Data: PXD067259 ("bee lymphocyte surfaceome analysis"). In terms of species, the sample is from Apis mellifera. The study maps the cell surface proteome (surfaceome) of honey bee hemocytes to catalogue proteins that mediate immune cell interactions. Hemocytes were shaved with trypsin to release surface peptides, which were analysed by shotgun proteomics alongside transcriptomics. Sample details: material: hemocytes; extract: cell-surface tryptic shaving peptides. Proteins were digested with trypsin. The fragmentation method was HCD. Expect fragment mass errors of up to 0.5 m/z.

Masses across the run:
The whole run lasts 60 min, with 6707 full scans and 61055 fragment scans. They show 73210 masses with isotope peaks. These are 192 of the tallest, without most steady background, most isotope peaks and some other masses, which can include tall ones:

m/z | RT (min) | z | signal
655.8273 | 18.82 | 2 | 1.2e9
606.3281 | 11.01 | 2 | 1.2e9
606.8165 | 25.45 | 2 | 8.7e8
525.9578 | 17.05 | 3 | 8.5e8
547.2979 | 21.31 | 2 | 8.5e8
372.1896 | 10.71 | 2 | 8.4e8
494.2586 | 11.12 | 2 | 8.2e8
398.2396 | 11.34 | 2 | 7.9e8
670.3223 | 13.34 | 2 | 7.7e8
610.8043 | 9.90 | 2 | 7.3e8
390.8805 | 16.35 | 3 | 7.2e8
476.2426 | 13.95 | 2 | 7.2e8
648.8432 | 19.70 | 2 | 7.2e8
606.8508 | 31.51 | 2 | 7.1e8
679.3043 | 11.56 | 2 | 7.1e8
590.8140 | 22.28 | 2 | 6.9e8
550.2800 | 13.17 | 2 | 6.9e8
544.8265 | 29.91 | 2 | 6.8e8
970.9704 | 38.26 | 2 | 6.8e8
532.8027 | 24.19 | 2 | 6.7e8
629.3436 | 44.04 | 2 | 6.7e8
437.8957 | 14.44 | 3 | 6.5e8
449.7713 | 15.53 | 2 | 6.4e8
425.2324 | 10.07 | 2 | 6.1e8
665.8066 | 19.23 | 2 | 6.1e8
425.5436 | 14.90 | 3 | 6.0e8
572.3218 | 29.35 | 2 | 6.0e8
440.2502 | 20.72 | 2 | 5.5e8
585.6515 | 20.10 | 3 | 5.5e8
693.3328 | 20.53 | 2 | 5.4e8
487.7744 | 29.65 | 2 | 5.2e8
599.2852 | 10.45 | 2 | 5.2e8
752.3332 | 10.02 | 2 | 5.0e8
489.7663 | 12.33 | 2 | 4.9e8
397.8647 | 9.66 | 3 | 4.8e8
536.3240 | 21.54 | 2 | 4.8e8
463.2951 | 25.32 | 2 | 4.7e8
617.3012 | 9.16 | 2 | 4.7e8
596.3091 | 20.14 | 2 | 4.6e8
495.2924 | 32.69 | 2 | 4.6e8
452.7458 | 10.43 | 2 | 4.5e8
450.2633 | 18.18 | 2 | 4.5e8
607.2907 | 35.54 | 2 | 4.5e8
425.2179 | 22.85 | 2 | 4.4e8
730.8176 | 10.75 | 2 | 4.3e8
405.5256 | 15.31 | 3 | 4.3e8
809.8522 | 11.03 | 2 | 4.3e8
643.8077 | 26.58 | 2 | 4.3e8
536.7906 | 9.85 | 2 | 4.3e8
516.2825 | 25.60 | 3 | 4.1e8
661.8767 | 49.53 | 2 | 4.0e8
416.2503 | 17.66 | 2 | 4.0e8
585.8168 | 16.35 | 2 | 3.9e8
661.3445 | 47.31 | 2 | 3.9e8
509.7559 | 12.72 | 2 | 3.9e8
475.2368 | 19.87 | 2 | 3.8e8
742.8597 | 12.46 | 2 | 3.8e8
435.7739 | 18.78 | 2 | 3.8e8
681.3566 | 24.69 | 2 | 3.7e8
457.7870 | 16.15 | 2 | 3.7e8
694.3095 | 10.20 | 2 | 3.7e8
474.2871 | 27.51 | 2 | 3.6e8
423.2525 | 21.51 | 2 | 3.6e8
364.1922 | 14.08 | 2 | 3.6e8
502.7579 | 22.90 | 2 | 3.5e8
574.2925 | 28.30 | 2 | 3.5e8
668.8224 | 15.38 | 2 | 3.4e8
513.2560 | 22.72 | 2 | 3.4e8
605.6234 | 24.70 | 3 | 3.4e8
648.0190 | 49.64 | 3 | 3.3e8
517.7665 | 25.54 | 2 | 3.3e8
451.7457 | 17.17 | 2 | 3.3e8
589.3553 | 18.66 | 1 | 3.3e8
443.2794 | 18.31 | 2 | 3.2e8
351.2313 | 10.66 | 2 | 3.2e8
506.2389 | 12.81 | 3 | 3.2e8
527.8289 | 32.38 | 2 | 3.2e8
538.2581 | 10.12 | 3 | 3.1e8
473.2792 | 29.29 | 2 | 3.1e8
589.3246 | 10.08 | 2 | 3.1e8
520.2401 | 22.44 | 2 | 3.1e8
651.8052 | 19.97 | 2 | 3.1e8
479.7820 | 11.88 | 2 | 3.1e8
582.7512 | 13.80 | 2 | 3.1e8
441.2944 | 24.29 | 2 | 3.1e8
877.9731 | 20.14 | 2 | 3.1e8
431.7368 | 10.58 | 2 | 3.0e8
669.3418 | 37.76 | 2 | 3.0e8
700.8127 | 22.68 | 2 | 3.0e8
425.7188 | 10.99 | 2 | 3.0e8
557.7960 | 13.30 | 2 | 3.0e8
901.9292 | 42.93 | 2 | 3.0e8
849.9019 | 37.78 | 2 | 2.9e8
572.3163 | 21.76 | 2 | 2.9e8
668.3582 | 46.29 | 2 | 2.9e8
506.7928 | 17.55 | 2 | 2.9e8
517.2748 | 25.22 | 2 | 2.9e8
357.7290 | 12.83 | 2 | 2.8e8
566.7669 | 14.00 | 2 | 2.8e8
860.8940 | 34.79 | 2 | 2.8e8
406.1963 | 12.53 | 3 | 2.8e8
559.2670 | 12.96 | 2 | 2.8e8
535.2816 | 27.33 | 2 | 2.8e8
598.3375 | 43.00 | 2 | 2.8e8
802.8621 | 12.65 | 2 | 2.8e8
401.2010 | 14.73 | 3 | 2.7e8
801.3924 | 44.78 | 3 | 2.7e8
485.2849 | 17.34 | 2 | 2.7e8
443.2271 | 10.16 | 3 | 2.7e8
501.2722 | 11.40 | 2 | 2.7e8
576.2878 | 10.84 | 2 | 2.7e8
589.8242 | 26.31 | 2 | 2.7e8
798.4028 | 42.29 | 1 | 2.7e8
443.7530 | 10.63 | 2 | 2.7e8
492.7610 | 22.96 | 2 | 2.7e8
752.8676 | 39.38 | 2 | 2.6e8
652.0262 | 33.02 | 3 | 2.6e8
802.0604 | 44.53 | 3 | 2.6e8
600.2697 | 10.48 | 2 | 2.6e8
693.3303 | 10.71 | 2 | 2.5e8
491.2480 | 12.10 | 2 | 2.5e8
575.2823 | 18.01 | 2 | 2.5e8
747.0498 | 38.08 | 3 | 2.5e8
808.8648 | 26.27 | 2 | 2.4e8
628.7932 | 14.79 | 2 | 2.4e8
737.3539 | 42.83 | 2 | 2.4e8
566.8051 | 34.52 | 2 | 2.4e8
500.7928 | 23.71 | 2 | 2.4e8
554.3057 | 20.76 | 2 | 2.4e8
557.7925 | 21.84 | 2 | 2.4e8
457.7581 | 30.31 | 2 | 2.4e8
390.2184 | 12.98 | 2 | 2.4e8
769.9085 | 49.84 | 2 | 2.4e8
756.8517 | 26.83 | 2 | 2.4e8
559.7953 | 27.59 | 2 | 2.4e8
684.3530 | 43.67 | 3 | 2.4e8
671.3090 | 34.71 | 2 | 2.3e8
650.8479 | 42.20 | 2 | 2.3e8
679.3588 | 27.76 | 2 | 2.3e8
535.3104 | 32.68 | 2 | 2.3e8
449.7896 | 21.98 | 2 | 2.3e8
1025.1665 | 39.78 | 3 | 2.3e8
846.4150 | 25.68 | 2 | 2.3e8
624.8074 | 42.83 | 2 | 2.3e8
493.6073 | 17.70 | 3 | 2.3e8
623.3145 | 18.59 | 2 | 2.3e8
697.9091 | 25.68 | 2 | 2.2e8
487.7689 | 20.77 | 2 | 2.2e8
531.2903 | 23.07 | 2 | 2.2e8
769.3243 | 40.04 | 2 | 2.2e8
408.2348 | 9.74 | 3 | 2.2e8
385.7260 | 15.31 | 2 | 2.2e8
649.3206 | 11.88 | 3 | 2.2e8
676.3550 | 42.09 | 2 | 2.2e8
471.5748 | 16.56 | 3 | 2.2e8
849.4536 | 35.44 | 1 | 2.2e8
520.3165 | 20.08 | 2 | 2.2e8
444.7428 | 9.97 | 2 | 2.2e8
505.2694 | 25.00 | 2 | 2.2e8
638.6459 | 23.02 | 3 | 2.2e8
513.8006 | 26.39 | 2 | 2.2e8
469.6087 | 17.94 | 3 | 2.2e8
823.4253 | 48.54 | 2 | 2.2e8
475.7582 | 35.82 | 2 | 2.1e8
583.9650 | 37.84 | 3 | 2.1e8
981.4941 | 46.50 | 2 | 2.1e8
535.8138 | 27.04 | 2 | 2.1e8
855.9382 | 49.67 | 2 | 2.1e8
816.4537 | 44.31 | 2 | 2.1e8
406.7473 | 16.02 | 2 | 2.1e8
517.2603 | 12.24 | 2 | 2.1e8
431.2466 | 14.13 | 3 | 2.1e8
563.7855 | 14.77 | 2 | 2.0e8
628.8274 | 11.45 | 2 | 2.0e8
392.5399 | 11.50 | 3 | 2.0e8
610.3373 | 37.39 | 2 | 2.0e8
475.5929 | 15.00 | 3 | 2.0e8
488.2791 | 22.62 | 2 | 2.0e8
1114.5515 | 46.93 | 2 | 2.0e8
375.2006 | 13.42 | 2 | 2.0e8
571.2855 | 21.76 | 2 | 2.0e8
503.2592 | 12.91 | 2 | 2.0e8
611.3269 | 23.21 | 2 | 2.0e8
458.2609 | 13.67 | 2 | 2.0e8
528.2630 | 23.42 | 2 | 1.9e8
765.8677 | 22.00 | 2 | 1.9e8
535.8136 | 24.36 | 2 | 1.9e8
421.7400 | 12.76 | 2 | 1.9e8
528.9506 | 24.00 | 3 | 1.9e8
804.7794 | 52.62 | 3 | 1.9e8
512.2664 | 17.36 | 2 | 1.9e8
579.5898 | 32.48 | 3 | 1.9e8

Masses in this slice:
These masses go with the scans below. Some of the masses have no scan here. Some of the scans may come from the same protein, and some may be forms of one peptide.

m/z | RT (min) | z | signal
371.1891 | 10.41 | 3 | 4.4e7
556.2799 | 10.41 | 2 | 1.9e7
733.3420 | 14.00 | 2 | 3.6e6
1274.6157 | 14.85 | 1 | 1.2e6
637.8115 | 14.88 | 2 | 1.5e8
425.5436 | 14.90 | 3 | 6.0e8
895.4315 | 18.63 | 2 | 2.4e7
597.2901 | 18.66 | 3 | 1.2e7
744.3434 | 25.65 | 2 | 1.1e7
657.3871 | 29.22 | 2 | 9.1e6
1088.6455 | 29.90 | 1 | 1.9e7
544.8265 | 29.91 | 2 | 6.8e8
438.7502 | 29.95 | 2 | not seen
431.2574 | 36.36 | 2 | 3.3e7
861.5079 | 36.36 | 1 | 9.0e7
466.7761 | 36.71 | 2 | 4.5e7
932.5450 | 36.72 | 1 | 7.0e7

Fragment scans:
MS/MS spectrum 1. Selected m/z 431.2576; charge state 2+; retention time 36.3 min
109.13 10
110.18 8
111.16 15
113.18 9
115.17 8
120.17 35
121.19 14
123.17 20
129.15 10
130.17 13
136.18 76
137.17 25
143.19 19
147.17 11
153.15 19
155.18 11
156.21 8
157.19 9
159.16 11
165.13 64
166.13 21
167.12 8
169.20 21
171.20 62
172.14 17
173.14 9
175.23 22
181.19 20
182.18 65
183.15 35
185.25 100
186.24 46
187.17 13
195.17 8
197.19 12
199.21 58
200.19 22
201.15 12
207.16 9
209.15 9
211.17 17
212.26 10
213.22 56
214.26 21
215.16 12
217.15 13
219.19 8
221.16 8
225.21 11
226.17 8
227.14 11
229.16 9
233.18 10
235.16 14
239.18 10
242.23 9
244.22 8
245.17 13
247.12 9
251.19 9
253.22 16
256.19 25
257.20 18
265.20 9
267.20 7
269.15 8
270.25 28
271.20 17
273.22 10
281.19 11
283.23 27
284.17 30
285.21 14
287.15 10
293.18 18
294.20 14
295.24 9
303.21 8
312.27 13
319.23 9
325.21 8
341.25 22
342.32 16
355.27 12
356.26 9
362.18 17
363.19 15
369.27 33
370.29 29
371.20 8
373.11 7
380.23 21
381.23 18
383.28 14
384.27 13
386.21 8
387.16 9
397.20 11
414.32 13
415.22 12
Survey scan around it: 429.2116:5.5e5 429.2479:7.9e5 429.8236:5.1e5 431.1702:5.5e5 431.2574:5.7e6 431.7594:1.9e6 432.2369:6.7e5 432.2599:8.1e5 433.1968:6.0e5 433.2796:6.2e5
Proposed peptide: IVVGIPTY - 99%
Fragment assignments:
y_1	182.18
y_2	283.23
y_3	380.23
b_2	213.22
b_3	312.27
b_4	369.27
b_2-H2O	195.17
a_2	185.25
imm(Y)	136.18

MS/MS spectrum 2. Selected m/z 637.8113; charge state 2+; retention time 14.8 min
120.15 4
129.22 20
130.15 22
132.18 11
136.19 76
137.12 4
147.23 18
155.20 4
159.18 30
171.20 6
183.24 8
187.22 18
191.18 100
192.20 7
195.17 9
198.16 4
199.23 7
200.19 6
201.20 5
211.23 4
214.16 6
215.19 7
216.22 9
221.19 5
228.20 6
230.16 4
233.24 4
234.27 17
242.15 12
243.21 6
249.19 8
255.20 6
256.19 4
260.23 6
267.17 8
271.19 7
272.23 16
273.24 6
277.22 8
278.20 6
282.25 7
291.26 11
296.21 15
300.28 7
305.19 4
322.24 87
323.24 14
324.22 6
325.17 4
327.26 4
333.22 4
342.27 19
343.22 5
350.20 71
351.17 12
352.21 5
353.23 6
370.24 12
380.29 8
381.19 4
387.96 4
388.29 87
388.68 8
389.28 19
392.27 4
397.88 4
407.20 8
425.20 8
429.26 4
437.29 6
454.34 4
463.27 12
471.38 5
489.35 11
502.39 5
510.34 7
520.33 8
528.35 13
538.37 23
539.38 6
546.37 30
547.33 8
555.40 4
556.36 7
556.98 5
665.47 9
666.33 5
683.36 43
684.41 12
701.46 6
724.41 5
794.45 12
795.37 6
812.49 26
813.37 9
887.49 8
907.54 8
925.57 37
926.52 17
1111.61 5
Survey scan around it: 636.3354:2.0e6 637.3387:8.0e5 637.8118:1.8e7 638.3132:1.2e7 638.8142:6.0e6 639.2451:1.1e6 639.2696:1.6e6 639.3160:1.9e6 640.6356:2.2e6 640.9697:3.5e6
Proposed peptide: YWLEHGTPGSK - 99%
Fragment assignments:
y_1	147.23
y_2	234.27
y_3	291.26
y_4	388.29
y_5	489.35
y_6	546.37
y_7	683.36
y_7++	342.27
y_8	812.49
y_9	925.57
y_10	1111.61
b_2	350.20
b_3	463.27
b_7	887.49
y_1-H2O	129.22
y_1-NH3	130.15
y_2-H2O	216.22
y_4-H2O	370.24
y_5-H2O	471.38
y_6-H2O	528.35
y_8-H2O	794.45
y_9-H2O	907.54
a_2	322.24
a_5	701.46
imm(W)	159.18
b_2 M+1	351.17
y_6 M+1	547.33
y_7 M+1	684.41
y_8 M+1	813.37
y_9 M+1	926.52

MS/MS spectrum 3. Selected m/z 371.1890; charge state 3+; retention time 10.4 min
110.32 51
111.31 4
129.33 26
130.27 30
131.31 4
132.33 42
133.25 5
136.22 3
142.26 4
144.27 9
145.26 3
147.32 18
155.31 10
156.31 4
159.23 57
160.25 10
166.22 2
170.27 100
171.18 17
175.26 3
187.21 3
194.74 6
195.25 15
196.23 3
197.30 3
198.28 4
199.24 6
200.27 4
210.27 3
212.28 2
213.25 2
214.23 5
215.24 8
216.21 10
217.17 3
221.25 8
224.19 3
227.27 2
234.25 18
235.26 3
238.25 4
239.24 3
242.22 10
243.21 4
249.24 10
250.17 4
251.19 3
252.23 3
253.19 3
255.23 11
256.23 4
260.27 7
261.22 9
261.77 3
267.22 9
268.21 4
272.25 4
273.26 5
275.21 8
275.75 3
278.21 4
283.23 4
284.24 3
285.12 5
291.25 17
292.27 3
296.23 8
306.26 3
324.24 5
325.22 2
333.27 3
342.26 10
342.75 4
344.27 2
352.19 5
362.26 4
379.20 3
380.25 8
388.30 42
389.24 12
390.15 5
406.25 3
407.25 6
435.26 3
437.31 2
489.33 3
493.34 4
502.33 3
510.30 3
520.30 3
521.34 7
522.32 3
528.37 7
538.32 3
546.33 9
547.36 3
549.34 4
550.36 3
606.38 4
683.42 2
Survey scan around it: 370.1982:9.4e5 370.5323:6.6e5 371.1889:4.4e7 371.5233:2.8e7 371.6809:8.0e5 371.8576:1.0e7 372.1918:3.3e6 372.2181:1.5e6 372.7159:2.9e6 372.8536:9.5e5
Relative to scan 2, this peptide measures about 163.06 Da lighter. Recurring here: scan 2's y_1, y_2, y_3, y_4, y_5, y_6, y_7 and y_7++.
Proposed peptide: WLEHGTPGSK - 99%
Fragment assignments:
y_1	147.32
y_2	234.25
y_3	291.25
y_4	388.30
y_5	489.33
y_6	546.33
y_7	683.42
y_7++	342.26
y_2-H2O	216.21
a_2	272.25
imm(H)	110.32
imm(W)	159.23
y_4 M+1	389.24
y_6 M+1	547.36

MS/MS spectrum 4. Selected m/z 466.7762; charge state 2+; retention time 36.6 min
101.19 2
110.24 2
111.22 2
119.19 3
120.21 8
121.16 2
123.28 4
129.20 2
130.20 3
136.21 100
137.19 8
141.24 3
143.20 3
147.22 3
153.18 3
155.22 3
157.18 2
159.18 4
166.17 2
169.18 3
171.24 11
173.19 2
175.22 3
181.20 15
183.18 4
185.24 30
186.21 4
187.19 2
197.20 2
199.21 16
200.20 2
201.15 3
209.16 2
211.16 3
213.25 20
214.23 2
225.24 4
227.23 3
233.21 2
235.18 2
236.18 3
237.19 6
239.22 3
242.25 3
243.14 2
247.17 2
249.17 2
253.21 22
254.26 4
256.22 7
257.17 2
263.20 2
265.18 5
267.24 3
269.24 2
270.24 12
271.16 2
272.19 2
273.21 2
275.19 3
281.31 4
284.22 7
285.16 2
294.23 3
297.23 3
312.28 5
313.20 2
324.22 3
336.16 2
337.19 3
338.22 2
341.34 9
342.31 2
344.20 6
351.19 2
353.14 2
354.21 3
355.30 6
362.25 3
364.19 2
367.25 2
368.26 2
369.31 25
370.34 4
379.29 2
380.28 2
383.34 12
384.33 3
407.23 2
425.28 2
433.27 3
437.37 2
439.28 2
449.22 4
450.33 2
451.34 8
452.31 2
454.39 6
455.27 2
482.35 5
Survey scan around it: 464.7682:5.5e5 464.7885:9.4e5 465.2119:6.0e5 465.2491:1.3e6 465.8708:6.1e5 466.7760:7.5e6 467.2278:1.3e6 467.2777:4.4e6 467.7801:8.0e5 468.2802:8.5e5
Compared with scan 1, this peptide measures about 71.04 Da heavier. The peaks in common include that scan's b_2, b_3 and b_4. Moved by the same mass: scan 1's y_1 to 253.21 (y_2 here), y_2 to 354.21 (y_3 here).
Proposed peptide: IVVGIPTYA - 99%
Fragment assignments:
y_2	253.21
y_3	354.21
b_2	213.25
b_3	312.28
b_4	369.31
b_5	482.35
a_2	185.24
a_4	341.34
imm(Y)	136.21
b_4 M+1	370.34

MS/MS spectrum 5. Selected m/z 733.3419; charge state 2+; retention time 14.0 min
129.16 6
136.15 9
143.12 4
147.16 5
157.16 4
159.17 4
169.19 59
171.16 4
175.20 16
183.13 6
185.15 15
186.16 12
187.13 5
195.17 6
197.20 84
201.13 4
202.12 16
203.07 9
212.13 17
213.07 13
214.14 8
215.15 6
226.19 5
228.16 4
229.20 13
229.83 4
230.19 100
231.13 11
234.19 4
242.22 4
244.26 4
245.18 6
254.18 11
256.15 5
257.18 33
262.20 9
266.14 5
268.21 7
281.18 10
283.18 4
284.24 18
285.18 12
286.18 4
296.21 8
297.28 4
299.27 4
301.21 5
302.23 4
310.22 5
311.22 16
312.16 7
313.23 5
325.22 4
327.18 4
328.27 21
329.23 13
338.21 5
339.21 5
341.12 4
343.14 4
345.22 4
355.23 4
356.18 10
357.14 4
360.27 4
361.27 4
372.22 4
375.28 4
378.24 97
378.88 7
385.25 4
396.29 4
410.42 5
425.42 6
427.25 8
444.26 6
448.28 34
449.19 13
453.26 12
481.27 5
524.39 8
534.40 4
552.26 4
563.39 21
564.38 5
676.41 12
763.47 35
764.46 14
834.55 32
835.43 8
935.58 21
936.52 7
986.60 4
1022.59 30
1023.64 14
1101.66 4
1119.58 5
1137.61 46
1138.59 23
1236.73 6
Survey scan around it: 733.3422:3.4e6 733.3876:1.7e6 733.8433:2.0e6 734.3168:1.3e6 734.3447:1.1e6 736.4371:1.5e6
Proposed peptide: DNVDSTASIDSVSR - 99%
Fragment assignments:
y_1	175.20
y_2	262.20
y_3	361.27
y_4	448.28
y_5	563.39
y_6	676.41
y_7	763.47
y_8	834.55
y_9	935.58
y_10	1022.59
y_11	1137.61
y_12	1236.73
b_2	230.19
b_3	329.23
b_4	444.26
y_1-H2O	157.16
y_2-H2O	244.26
y_2-NH3	245.18
y_11-H2O	1119.58
b_2-H2O	212.13
b_3-H2O	311.22
b_4-NH3	427.25
a_2	202.12
a_3	301.21
y_4 M+1	449.19
y_5 M+1	564.38
y_7 M+1	764.46
y_8 M+1	835.43
y_9 M+1	936.52
y_10 M+1	1023.64
y_11 M+1	1138.59

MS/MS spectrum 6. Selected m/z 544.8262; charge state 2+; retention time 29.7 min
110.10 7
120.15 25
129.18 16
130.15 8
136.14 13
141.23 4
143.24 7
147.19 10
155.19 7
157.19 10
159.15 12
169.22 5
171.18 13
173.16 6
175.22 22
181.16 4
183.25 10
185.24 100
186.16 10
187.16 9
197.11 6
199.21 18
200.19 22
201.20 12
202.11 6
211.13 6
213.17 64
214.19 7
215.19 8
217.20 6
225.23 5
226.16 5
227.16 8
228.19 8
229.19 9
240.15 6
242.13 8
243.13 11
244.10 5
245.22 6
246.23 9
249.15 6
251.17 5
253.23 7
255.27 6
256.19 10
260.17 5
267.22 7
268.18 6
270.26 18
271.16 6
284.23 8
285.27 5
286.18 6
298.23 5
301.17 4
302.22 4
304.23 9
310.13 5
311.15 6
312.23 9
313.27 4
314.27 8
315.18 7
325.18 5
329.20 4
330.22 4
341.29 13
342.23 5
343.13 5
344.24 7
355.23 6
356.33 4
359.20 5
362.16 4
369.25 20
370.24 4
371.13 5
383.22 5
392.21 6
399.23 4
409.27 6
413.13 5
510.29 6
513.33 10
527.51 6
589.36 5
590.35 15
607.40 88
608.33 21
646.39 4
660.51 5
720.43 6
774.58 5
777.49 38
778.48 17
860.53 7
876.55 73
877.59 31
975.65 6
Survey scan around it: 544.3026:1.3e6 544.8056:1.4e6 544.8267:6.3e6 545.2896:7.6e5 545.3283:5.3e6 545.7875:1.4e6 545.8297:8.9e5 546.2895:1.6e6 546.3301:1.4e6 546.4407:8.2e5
Against scan 4, this peptide measures about 156.10 Da heavier. Recurring here: that scan's b_2, b_3 and b_4. Moved by the same mass: that scan's y_2 to 409.27 (y_3 here), y_3 to 510.29 (y_4 here).
Proposed peptide: IVVGIPTYAR - 99%
Fragment assignments:
y_1	175.22
y_2	246.23
y_3	409.27
y_4	510.29
y_5	607.40
y_5++	304.23
y_6	720.43
y_7	777.49
y_8	876.55
y_9	975.65
b_2	213.17
b_3	312.23
b_4	369.25
y_1-H2O	157.19
y_2-H2O	228.19
y_2-NH3	229.19
y_3-NH3	392.21
y_5-H2O	589.36
y_5-NH3	590.35
a_2	185.24
a_3	284.23
a_4	341.29
imm(Y)	136.14
b_4 M+1	370.24
y_5 M+1	608.33
y_7 M+1	778.48
y_8 M+1	877.59

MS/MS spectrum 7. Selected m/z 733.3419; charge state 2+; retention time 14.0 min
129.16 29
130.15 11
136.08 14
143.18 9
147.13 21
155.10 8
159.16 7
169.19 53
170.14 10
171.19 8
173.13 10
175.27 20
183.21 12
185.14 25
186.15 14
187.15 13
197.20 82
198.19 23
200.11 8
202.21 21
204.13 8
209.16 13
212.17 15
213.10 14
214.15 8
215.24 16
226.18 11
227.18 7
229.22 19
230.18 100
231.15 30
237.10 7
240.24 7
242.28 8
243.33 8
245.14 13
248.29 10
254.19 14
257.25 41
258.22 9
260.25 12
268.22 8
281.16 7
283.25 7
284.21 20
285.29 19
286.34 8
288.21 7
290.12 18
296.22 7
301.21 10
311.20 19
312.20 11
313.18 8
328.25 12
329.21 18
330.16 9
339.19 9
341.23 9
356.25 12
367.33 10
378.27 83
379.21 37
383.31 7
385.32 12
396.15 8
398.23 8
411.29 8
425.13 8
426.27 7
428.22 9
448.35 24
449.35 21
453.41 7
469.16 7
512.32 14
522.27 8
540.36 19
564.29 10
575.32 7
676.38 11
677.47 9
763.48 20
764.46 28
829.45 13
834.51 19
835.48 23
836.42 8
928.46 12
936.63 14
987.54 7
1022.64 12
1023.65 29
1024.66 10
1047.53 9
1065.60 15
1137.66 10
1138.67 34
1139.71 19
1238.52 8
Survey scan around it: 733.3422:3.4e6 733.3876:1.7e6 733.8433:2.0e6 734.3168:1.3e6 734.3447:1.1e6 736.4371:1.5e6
Same precursor as scan 5 and at about the same time. Shared peaks include scan 5's b_3, y_1, y_4, y_6, y_7, y_8, y_10 and y_11.
Proposed peptide: DNVDSTASIDSVSR - 99%
Fragment assignments:
y_1	175.27
y_4	448.35
y_6	676.38
y_7	763.48
y_8	834.51
y_10	1022.64
y_11	1137.66
b_2	230.18
b_3	329.21
b_2-H2O	212.17
b_3-H2O	311.20
a_2	202.21
a_3	301.21

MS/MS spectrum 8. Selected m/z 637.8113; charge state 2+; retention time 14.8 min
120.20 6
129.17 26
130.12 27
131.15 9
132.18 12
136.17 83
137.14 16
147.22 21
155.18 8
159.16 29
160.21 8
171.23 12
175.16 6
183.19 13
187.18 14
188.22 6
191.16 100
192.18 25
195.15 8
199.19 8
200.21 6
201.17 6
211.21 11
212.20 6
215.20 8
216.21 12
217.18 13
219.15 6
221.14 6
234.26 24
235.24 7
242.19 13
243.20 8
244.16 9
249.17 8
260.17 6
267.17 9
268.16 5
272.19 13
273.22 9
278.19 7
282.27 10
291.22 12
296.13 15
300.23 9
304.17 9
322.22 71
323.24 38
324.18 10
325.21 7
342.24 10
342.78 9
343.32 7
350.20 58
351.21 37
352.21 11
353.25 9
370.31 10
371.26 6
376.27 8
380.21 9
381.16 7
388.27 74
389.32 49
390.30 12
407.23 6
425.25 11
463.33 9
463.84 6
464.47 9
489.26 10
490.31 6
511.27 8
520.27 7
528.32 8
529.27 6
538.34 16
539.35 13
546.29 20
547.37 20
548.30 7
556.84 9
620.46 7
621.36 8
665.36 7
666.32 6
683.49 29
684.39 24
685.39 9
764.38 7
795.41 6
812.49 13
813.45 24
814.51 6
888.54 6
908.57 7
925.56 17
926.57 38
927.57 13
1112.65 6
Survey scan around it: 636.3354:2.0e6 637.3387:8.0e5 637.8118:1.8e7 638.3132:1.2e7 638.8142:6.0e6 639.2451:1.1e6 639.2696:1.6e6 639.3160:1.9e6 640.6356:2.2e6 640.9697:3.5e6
The same precursor as scan 2 and at about the same time. Shared peaks include scan 2's y_3, y_4, y_5, y_6, y_7, y_7++, y_8 and y_9.
Proposed peptide: YWLEHGTPGSK - 99%
Fragment assignments:
y_1	147.22
y_2	234.26
y_3	291.22
y_4	388.27
y_5	489.26
y_6	546.29
y_7	683.49
y_7++	342.24
y_8	812.49
y_9	925.56
b_2	350.20
b_3	463.33
y_1-H2O	129.17
y_1-NH3	130.12
y_2-H2O	216.21
y_2-NH3	217.18
y_4-H2O	370.31
y_6-H2O	528.32
y_7-H2O	665.36
y_8-NH3	795.41
y_9-NH3	908.57
a_2	322.22
imm(W)	159.16

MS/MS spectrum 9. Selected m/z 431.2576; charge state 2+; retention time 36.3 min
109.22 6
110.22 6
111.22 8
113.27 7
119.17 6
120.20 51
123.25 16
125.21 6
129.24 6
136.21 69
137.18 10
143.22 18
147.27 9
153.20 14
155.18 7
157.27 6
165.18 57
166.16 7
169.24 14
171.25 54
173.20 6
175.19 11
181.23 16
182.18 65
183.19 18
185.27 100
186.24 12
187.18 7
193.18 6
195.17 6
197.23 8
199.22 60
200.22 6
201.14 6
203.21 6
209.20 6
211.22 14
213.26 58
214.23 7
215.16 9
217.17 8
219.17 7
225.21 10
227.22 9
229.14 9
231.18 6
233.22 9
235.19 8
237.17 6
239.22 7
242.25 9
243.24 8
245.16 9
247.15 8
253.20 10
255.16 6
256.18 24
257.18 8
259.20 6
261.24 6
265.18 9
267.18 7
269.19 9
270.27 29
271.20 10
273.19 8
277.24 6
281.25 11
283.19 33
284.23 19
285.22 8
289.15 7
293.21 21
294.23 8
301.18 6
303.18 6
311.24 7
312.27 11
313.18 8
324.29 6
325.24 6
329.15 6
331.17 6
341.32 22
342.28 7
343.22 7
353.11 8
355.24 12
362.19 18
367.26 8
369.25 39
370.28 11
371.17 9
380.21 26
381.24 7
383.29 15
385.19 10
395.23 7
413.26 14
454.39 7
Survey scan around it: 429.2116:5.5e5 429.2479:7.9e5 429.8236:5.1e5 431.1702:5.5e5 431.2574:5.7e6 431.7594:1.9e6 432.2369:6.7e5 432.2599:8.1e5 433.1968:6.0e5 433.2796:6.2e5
Same precursor as scan 1 and at about the same time. Shared peaks include scan 1's b_2, b_3, b_4, y_1, y_2 and y_3.
Proposed peptide: IVVGIPTY - 99%
Fragment assignments:
y_1	182.18
y_2	283.19
y_3	380.21
b_2	213.26
b_3	312.27
b_4	369.25
y_2-H2O	265.18
y_3-H2O	362.19
b_2-H2O	195.17
a_2	185.27
imm(Y)	136.21
b_4 M+1	370.28
y_3 M+1	381.24

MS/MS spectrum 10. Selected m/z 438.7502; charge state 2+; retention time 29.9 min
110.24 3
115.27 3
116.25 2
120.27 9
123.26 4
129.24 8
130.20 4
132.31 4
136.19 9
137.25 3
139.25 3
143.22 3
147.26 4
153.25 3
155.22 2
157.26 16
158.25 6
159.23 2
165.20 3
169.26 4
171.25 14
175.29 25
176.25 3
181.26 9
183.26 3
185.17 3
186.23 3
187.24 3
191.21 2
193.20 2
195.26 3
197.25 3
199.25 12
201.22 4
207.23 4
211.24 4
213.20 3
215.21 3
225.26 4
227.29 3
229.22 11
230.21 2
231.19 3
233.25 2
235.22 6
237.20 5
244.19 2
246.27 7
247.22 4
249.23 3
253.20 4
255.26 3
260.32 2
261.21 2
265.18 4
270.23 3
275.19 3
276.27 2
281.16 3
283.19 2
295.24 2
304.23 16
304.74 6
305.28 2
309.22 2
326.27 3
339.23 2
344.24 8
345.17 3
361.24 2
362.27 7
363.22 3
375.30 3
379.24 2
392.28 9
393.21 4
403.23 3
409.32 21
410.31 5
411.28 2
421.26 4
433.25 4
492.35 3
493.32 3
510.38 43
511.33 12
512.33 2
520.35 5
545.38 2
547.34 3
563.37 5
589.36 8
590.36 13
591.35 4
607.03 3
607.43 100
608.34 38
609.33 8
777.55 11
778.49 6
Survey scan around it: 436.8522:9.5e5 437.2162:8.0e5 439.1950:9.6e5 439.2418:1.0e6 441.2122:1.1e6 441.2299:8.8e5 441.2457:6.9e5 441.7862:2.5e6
Compared with scan 6, this peptide measures about 212.15 Da lighter. The peaks in common include that scan's y_1, y_2, y_3, y_4, y_5, y_5++ and y_7. Shifted by that mass: that scan's b_4 to 157.26 (b_2 here).
Proposed peptide: VGIPTYAR - 99%
Fragment assignments:
y_1	175.29
y_2	246.27
y_3	409.32
y_4	510.38
y_5	607.43
y_5++	304.23
y_7	777.55
b_2	157.26
b_3	270.23
y_2-NH3	229.22
y_3-NH3	392.28
y_4-H2O	492.35
y_4-NH3	493.32
y_5-H2O	589.36
y_5-NH3	590.36
b_2-H2O	139.25
a_2	129.24
imm(Y)	136.19
y_3 M+1	410.31
y_4 M+1	511.33
y_5-NH3 M+1	591.35
y_5 M+1	608.34
y_7 M+1	778.49

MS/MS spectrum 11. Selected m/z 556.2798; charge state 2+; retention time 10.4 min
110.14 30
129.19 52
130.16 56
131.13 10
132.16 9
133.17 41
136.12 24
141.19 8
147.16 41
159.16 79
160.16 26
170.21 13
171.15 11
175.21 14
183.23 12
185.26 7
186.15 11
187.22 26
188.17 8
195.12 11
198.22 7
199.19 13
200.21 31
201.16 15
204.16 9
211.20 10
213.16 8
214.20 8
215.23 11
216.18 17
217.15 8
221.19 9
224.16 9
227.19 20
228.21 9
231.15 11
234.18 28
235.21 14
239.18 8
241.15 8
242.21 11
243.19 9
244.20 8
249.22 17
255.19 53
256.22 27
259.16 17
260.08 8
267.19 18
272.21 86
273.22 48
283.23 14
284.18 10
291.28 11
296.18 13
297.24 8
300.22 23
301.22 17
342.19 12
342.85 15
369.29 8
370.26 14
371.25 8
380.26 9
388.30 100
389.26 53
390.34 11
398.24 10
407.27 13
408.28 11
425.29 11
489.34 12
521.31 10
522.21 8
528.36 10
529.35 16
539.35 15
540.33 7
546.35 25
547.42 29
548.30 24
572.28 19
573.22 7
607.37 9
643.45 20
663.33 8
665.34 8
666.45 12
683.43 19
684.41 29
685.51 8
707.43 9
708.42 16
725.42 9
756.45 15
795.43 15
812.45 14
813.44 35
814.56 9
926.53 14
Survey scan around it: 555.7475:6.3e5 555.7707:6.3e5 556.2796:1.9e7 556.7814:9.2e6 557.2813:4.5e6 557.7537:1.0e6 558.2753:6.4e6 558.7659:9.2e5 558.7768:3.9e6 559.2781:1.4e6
Same neutral mass as scan 3, at another charge and at about the same time. The peaks in common include scan 3's y_1, y_2, y_3, y_4, y_5, y_6 and y_7.
Proposed peptide: WLEHGTPGSK - 99%
Fragment assignments:
y_1	147.16
y_2	234.18
y_3	291.28
y_4	388.30
y_5	489.34
y_6	546.35
y_7	683.43
y_8	812.45
b_2	300.22
y_1-H2O	129.19
y_1-NH3	130.16
y_2-H2O	216.18
y_4-H2O	370.26
y_6-H2O	528.36
y_6-NH3	529.35
y_7-H2O	665.34
y_8-NH3	795.43
a_2	272.21
parent-H2O++	547.42
imm(H)	110.14

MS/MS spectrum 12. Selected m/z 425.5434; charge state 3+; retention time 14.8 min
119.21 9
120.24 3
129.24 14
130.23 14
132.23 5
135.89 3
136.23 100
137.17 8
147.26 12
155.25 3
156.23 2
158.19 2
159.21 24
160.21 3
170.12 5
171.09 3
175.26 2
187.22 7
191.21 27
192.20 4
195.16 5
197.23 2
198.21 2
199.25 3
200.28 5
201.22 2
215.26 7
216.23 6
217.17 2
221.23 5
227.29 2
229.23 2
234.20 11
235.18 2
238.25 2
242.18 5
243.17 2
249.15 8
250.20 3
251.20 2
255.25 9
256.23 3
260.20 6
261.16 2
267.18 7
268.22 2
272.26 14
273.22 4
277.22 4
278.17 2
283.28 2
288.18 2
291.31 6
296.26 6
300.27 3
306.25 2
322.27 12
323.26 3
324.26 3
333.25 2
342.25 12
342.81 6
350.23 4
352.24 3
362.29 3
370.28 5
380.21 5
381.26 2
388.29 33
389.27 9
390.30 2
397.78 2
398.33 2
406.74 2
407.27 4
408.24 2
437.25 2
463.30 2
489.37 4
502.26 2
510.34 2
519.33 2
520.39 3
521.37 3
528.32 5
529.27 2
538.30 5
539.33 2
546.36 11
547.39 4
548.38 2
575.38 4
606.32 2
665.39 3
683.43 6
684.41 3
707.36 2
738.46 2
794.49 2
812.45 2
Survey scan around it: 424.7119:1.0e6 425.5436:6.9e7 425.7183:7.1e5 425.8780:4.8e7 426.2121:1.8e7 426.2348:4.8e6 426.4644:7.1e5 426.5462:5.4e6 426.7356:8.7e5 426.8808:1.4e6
Same neutral mass as scan 2, at another charge and at about the same time. The peaks in common include scan 2's y_2, y_3, y_4, y_5, y_6, y_7, y_7++ and y_8.
Proposed peptide: YWLEHGTPGSK - 99%
Fragment assignments:
y_1	147.26
y_2	234.20
y_3	291.31
y_4	388.29
y_5	489.37
y_6	546.36
y_7	683.43
y_7++	342.25
y_8	812.45
b_2	350.23
y_1-H2O	129.24
y_1-NH3	130.23
y_4-H2O	370.28
a_2	322.27
imm(Y)	136.23
imm(W)	159.21
y_4 M+1	389.27
y_7 M+1	684.41

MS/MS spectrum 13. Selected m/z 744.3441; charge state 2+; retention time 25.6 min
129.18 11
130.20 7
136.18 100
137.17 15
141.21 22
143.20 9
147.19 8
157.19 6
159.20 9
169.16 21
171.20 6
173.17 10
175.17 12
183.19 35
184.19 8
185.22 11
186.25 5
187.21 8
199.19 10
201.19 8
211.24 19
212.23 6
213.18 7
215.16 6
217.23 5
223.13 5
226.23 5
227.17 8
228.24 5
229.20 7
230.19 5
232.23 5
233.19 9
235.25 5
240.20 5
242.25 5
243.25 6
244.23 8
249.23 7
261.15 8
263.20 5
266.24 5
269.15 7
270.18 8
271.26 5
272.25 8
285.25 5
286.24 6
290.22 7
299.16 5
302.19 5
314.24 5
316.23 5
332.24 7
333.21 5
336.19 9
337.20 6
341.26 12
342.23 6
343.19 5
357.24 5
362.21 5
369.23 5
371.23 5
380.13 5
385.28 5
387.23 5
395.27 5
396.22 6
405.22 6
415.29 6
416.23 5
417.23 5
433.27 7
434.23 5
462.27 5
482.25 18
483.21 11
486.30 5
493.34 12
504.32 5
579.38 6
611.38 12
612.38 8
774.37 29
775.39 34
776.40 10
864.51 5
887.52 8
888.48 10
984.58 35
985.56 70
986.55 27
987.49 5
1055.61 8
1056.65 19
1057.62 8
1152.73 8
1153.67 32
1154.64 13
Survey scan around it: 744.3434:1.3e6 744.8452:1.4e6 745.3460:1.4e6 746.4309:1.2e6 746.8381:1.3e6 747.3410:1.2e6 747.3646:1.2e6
Proposed peptide: GDYPAPIYESYGR - 99%
Fragment assignments:
y_1	175.17
y_2	232.23
y_3	395.27
y_4	482.25
y_5	611.38
y_6	774.37
y_7	887.52
y_8	984.58
y_9	1055.61
b_2	173.17
b_3	336.19
b_4	433.27
b_5	504.32
y_1-H2O	157.19
y_2-NH3	215.16
b_4-H2O	415.29
b_5-H2O	486.30
a_4	405.22
imm(Y)	136.18

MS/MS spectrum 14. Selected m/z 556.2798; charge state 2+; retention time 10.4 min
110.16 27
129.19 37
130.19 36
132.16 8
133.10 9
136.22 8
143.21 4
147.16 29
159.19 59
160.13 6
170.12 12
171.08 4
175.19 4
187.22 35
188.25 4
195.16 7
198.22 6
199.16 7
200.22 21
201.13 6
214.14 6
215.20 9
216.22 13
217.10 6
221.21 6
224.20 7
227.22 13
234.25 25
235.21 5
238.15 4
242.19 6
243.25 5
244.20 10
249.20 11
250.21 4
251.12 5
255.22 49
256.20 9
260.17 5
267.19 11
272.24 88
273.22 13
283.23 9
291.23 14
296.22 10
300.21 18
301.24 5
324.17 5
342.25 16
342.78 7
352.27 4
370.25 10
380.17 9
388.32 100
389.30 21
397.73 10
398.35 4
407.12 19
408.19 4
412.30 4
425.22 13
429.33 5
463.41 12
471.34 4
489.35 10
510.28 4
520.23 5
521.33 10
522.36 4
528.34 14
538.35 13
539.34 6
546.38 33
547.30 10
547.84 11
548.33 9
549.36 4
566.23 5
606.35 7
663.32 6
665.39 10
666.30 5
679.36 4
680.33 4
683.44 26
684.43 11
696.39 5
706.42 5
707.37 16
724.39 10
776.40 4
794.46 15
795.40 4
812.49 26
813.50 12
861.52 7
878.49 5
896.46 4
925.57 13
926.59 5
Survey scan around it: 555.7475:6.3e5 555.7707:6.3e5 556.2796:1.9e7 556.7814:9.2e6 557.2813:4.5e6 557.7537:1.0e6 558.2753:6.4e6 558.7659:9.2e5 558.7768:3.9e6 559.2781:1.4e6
Same precursor as scan 11 and at about the same time. Shared peaks include that scan's y_1, y_2, y_3, y_4, y_5, y_6, y_7 and y_8.
Proposed peptide: WLEHGTPGSK - 99%
Fragment assignments:
y_1	147.16
y_2	234.25
y_3	291.23
y_4	388.32
y_5	489.35
y_6	546.38
y_7	683.44
y_7++	342.25
y_8	812.49
y_9	925.57
y_9++	463.41
b_2	300.21
b_3	429.33
b_6	724.39
b_8	878.49
y_1-H2O	129.19
y_2-H2O	216.22
y_4-H2O	370.25
y_5-H2O	471.34
y_6-H2O	528.34
y_7-H2O	665.39
y_8-H2O	794.46
b_6-H2O	706.42
a_2	272.24
a_4	538.35
a_6	696.39
imm(H)	110.16
y_4 M+1	389.30
y_7-H2O M+1	666.30
y_7 M+1	684.43
y_8 M+1	813.50
y_9 M+1	926.59

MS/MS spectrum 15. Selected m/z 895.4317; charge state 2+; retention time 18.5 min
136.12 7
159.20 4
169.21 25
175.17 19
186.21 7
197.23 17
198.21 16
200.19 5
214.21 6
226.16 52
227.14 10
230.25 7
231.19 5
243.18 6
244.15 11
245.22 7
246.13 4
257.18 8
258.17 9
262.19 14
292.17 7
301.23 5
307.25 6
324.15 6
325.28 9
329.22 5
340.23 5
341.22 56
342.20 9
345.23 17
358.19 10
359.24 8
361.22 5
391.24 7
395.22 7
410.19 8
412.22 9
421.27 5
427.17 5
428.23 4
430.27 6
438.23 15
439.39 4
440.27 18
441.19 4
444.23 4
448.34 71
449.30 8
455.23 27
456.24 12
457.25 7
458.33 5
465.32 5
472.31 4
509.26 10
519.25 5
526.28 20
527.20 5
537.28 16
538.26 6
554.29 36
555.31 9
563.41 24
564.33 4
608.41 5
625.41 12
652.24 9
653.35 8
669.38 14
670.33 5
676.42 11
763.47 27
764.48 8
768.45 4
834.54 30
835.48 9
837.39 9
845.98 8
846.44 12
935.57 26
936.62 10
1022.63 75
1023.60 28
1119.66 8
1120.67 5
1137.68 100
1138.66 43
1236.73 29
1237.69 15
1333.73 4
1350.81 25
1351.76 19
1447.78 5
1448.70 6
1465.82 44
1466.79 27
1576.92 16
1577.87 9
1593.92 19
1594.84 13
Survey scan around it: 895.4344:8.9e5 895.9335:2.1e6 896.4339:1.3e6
Compared with scan 5, the neutral mass is about 324.18 Da heavier. Shared peaks include that scan's y_5, y_6, y_7, y_8, y_9, y_10, y_11 and y_12. Moved by the same mass: scan 5's b_2 to 554.29 (b_5 here), b_4 to 768.45 (b_7 here).
Proposed peptide: VPQDNVDSTASIDSVSR - 99%
Fragment assignments:
y_1	175.17
y_2	262.19
y_3	361.22
y_4	448.34
y_5	563.41
y_6	676.42
y_7	763.47
y_8	834.54
y_9	935.57
y_10	1022.63
y_11	1137.68
y_12	1236.73
y_13	1350.81
y_14	1465.82
y_15	1593.92
y_16++	845.98
b_2	197.23
b_3	325.28
b_4	440.27
b_5	554.29
b_7	768.45
y_2-H2O	244.15
y_4-H2O	430.27
y_11-H2O	1119.66
y_13-NH3	1333.73
y_14-H2O	1447.78
y_14-NH3	1448.70
b_3-H2O	307.25
b_5-NH3	537.28
a_2	169.21
a_5	526.28
a_6	625.41
b_4 M+1	441.19
y_4 M+1	449.30
b_5-NH3 M+1	538.26
b_5 M+1	555.31
y_5 M+1	564.33
y_7 M+1	764.48
y_8 M+1	835.48
y_9 M+1	936.62
y_10 M+1	1023.60
y_11 M+1	1138.66
y_12 M+1	1237.69
y_13 M+1	1351.76
y_14 M+1	1466.79
y_15 M+1	1594.84

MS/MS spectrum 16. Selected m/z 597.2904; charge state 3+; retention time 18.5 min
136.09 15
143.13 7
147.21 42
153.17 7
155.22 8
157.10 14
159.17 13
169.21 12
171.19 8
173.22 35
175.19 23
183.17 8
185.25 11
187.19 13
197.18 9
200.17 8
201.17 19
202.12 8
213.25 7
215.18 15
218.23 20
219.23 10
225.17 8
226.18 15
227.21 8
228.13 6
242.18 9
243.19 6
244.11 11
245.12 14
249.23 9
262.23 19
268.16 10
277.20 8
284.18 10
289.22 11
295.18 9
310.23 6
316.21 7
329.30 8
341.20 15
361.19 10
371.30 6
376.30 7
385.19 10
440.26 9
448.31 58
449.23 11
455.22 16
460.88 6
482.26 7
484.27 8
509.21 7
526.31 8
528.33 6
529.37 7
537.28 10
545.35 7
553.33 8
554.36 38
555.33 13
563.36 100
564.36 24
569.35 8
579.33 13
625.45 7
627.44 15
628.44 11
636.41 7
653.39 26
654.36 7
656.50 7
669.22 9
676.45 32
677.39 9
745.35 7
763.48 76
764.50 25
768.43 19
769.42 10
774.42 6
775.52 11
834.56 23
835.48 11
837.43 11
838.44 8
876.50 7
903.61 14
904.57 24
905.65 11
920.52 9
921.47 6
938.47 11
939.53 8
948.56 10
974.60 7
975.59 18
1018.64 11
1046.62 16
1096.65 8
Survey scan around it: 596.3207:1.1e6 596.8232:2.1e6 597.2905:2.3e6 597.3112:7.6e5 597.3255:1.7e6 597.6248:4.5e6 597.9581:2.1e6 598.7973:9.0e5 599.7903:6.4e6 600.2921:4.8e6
Same neutral mass as scan 15, in a different charge state and at about the same time. Recurring here: scan 15's y_1, y_2, y_3, y_4, y_5, y_6, y_7 and y_8.
Proposed peptide: VPQDNVDSTASIDSVSR - 99%
Fragment assignments:
y_1	175.19
y_2	262.23
y_3	361.19
y_4	448.31
y_5	563.36
y_6	676.45
y_7	763.48
y_8	834.56
y_11++	569.35
b_2	197.18
b_4	440.26
b_5	554.36
b_6	653.39
b_7	768.43
y_5-H2O	545.35
b_5-NH3	537.28
b_6-NH3	636.41
b_9-H2O	938.47
a_2	169.21
a_5	526.31
a_6	625.45
y_4 M+1	449.23
b_5 M+1	555.33
y_5 M+1	564.36
b_6 M+1	654.36
y_6 M+1	677.39
y_7 M+1	764.50
b_7 M+1	769.42
y_8 M+1	835.48

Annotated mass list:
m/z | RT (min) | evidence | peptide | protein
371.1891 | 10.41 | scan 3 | WLEHGTPGSK | Chitinase-like protein EN03 isoform X1 (A0A7M7IRR6)
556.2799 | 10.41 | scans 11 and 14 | WLEHGTPGSK | Chitinase-like protein EN03 isoform X1 (A0A7M7IRR6)
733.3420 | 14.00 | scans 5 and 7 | DNVDSTASIDSVSR | Chitinase-like protein EN03 isoform X1 (A0A7M7IRR6)
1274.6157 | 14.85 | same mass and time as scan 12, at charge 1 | YWLEHGTPGSK | Chitinase-like protein EN03 isoform X1 (A0A7M7IRR6)
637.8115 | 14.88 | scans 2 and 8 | YWLEHGTPGSK | Chitinase-like protein EN03 isoform X1 (A0A7M7IRR6)
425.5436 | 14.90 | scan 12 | YWLEHGTPGSK | Chitinase-like protein EN03 isoform X1 (A0A7M7IRR6)
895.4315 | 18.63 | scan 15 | VPQDNVDSTASIDSVSR | Chitinase-like protein EN03 isoform X1 (A0A7M7IRR6)
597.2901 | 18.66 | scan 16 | VPQDNVDSTASIDSVSR | Chitinase-like protein EN03 isoform X1 (A0A7M7IRR6)
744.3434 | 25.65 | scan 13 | GDYPAPIYESYGR | Chitinase-like protein EN03 isoform X1 (A0A7M7IRR6)
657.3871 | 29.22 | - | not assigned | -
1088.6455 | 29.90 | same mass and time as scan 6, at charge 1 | IVVGIPTYAR | Chitinase-like protein EN03 isoform X1 (A0A7M7IRR6)
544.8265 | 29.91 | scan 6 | IVVGIPTYAR | Chitinase-like protein EN03 isoform X1 (A0A7M7IRR6)
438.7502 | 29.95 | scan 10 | VGIPTYAR | Chitinase-like protein EN03 isoform X1 (A0A7M7IRR6)
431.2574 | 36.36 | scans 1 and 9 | IVVGIPTY | Chitinase-like protein EN03 isoform X1 (A0A7M7IRR6)
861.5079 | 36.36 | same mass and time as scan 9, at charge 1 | IVVGIPTY | Chitinase-like protein EN03 isoform X1 (A0A7M7IRR6)
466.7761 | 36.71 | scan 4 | IVVGIPTYA | Chitinase-like protein EN03 isoform X1 (A0A7M7IRR6)
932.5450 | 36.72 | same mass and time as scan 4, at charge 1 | IVVGIPTYA | Chitinase-like protein EN03 isoform X1 (A0A7M7IRR6)

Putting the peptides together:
- Scans 1, 2, 3, 4, 5, 6, 7, 8, 9, 10, 11, 12, 13, 14, 15 and 16: 9 peptides of Chitinase-like protein EN03 isoform X1 (LOC413324, A0A7M7IRR6). These scans cover residues 262-312 of its 444 residues.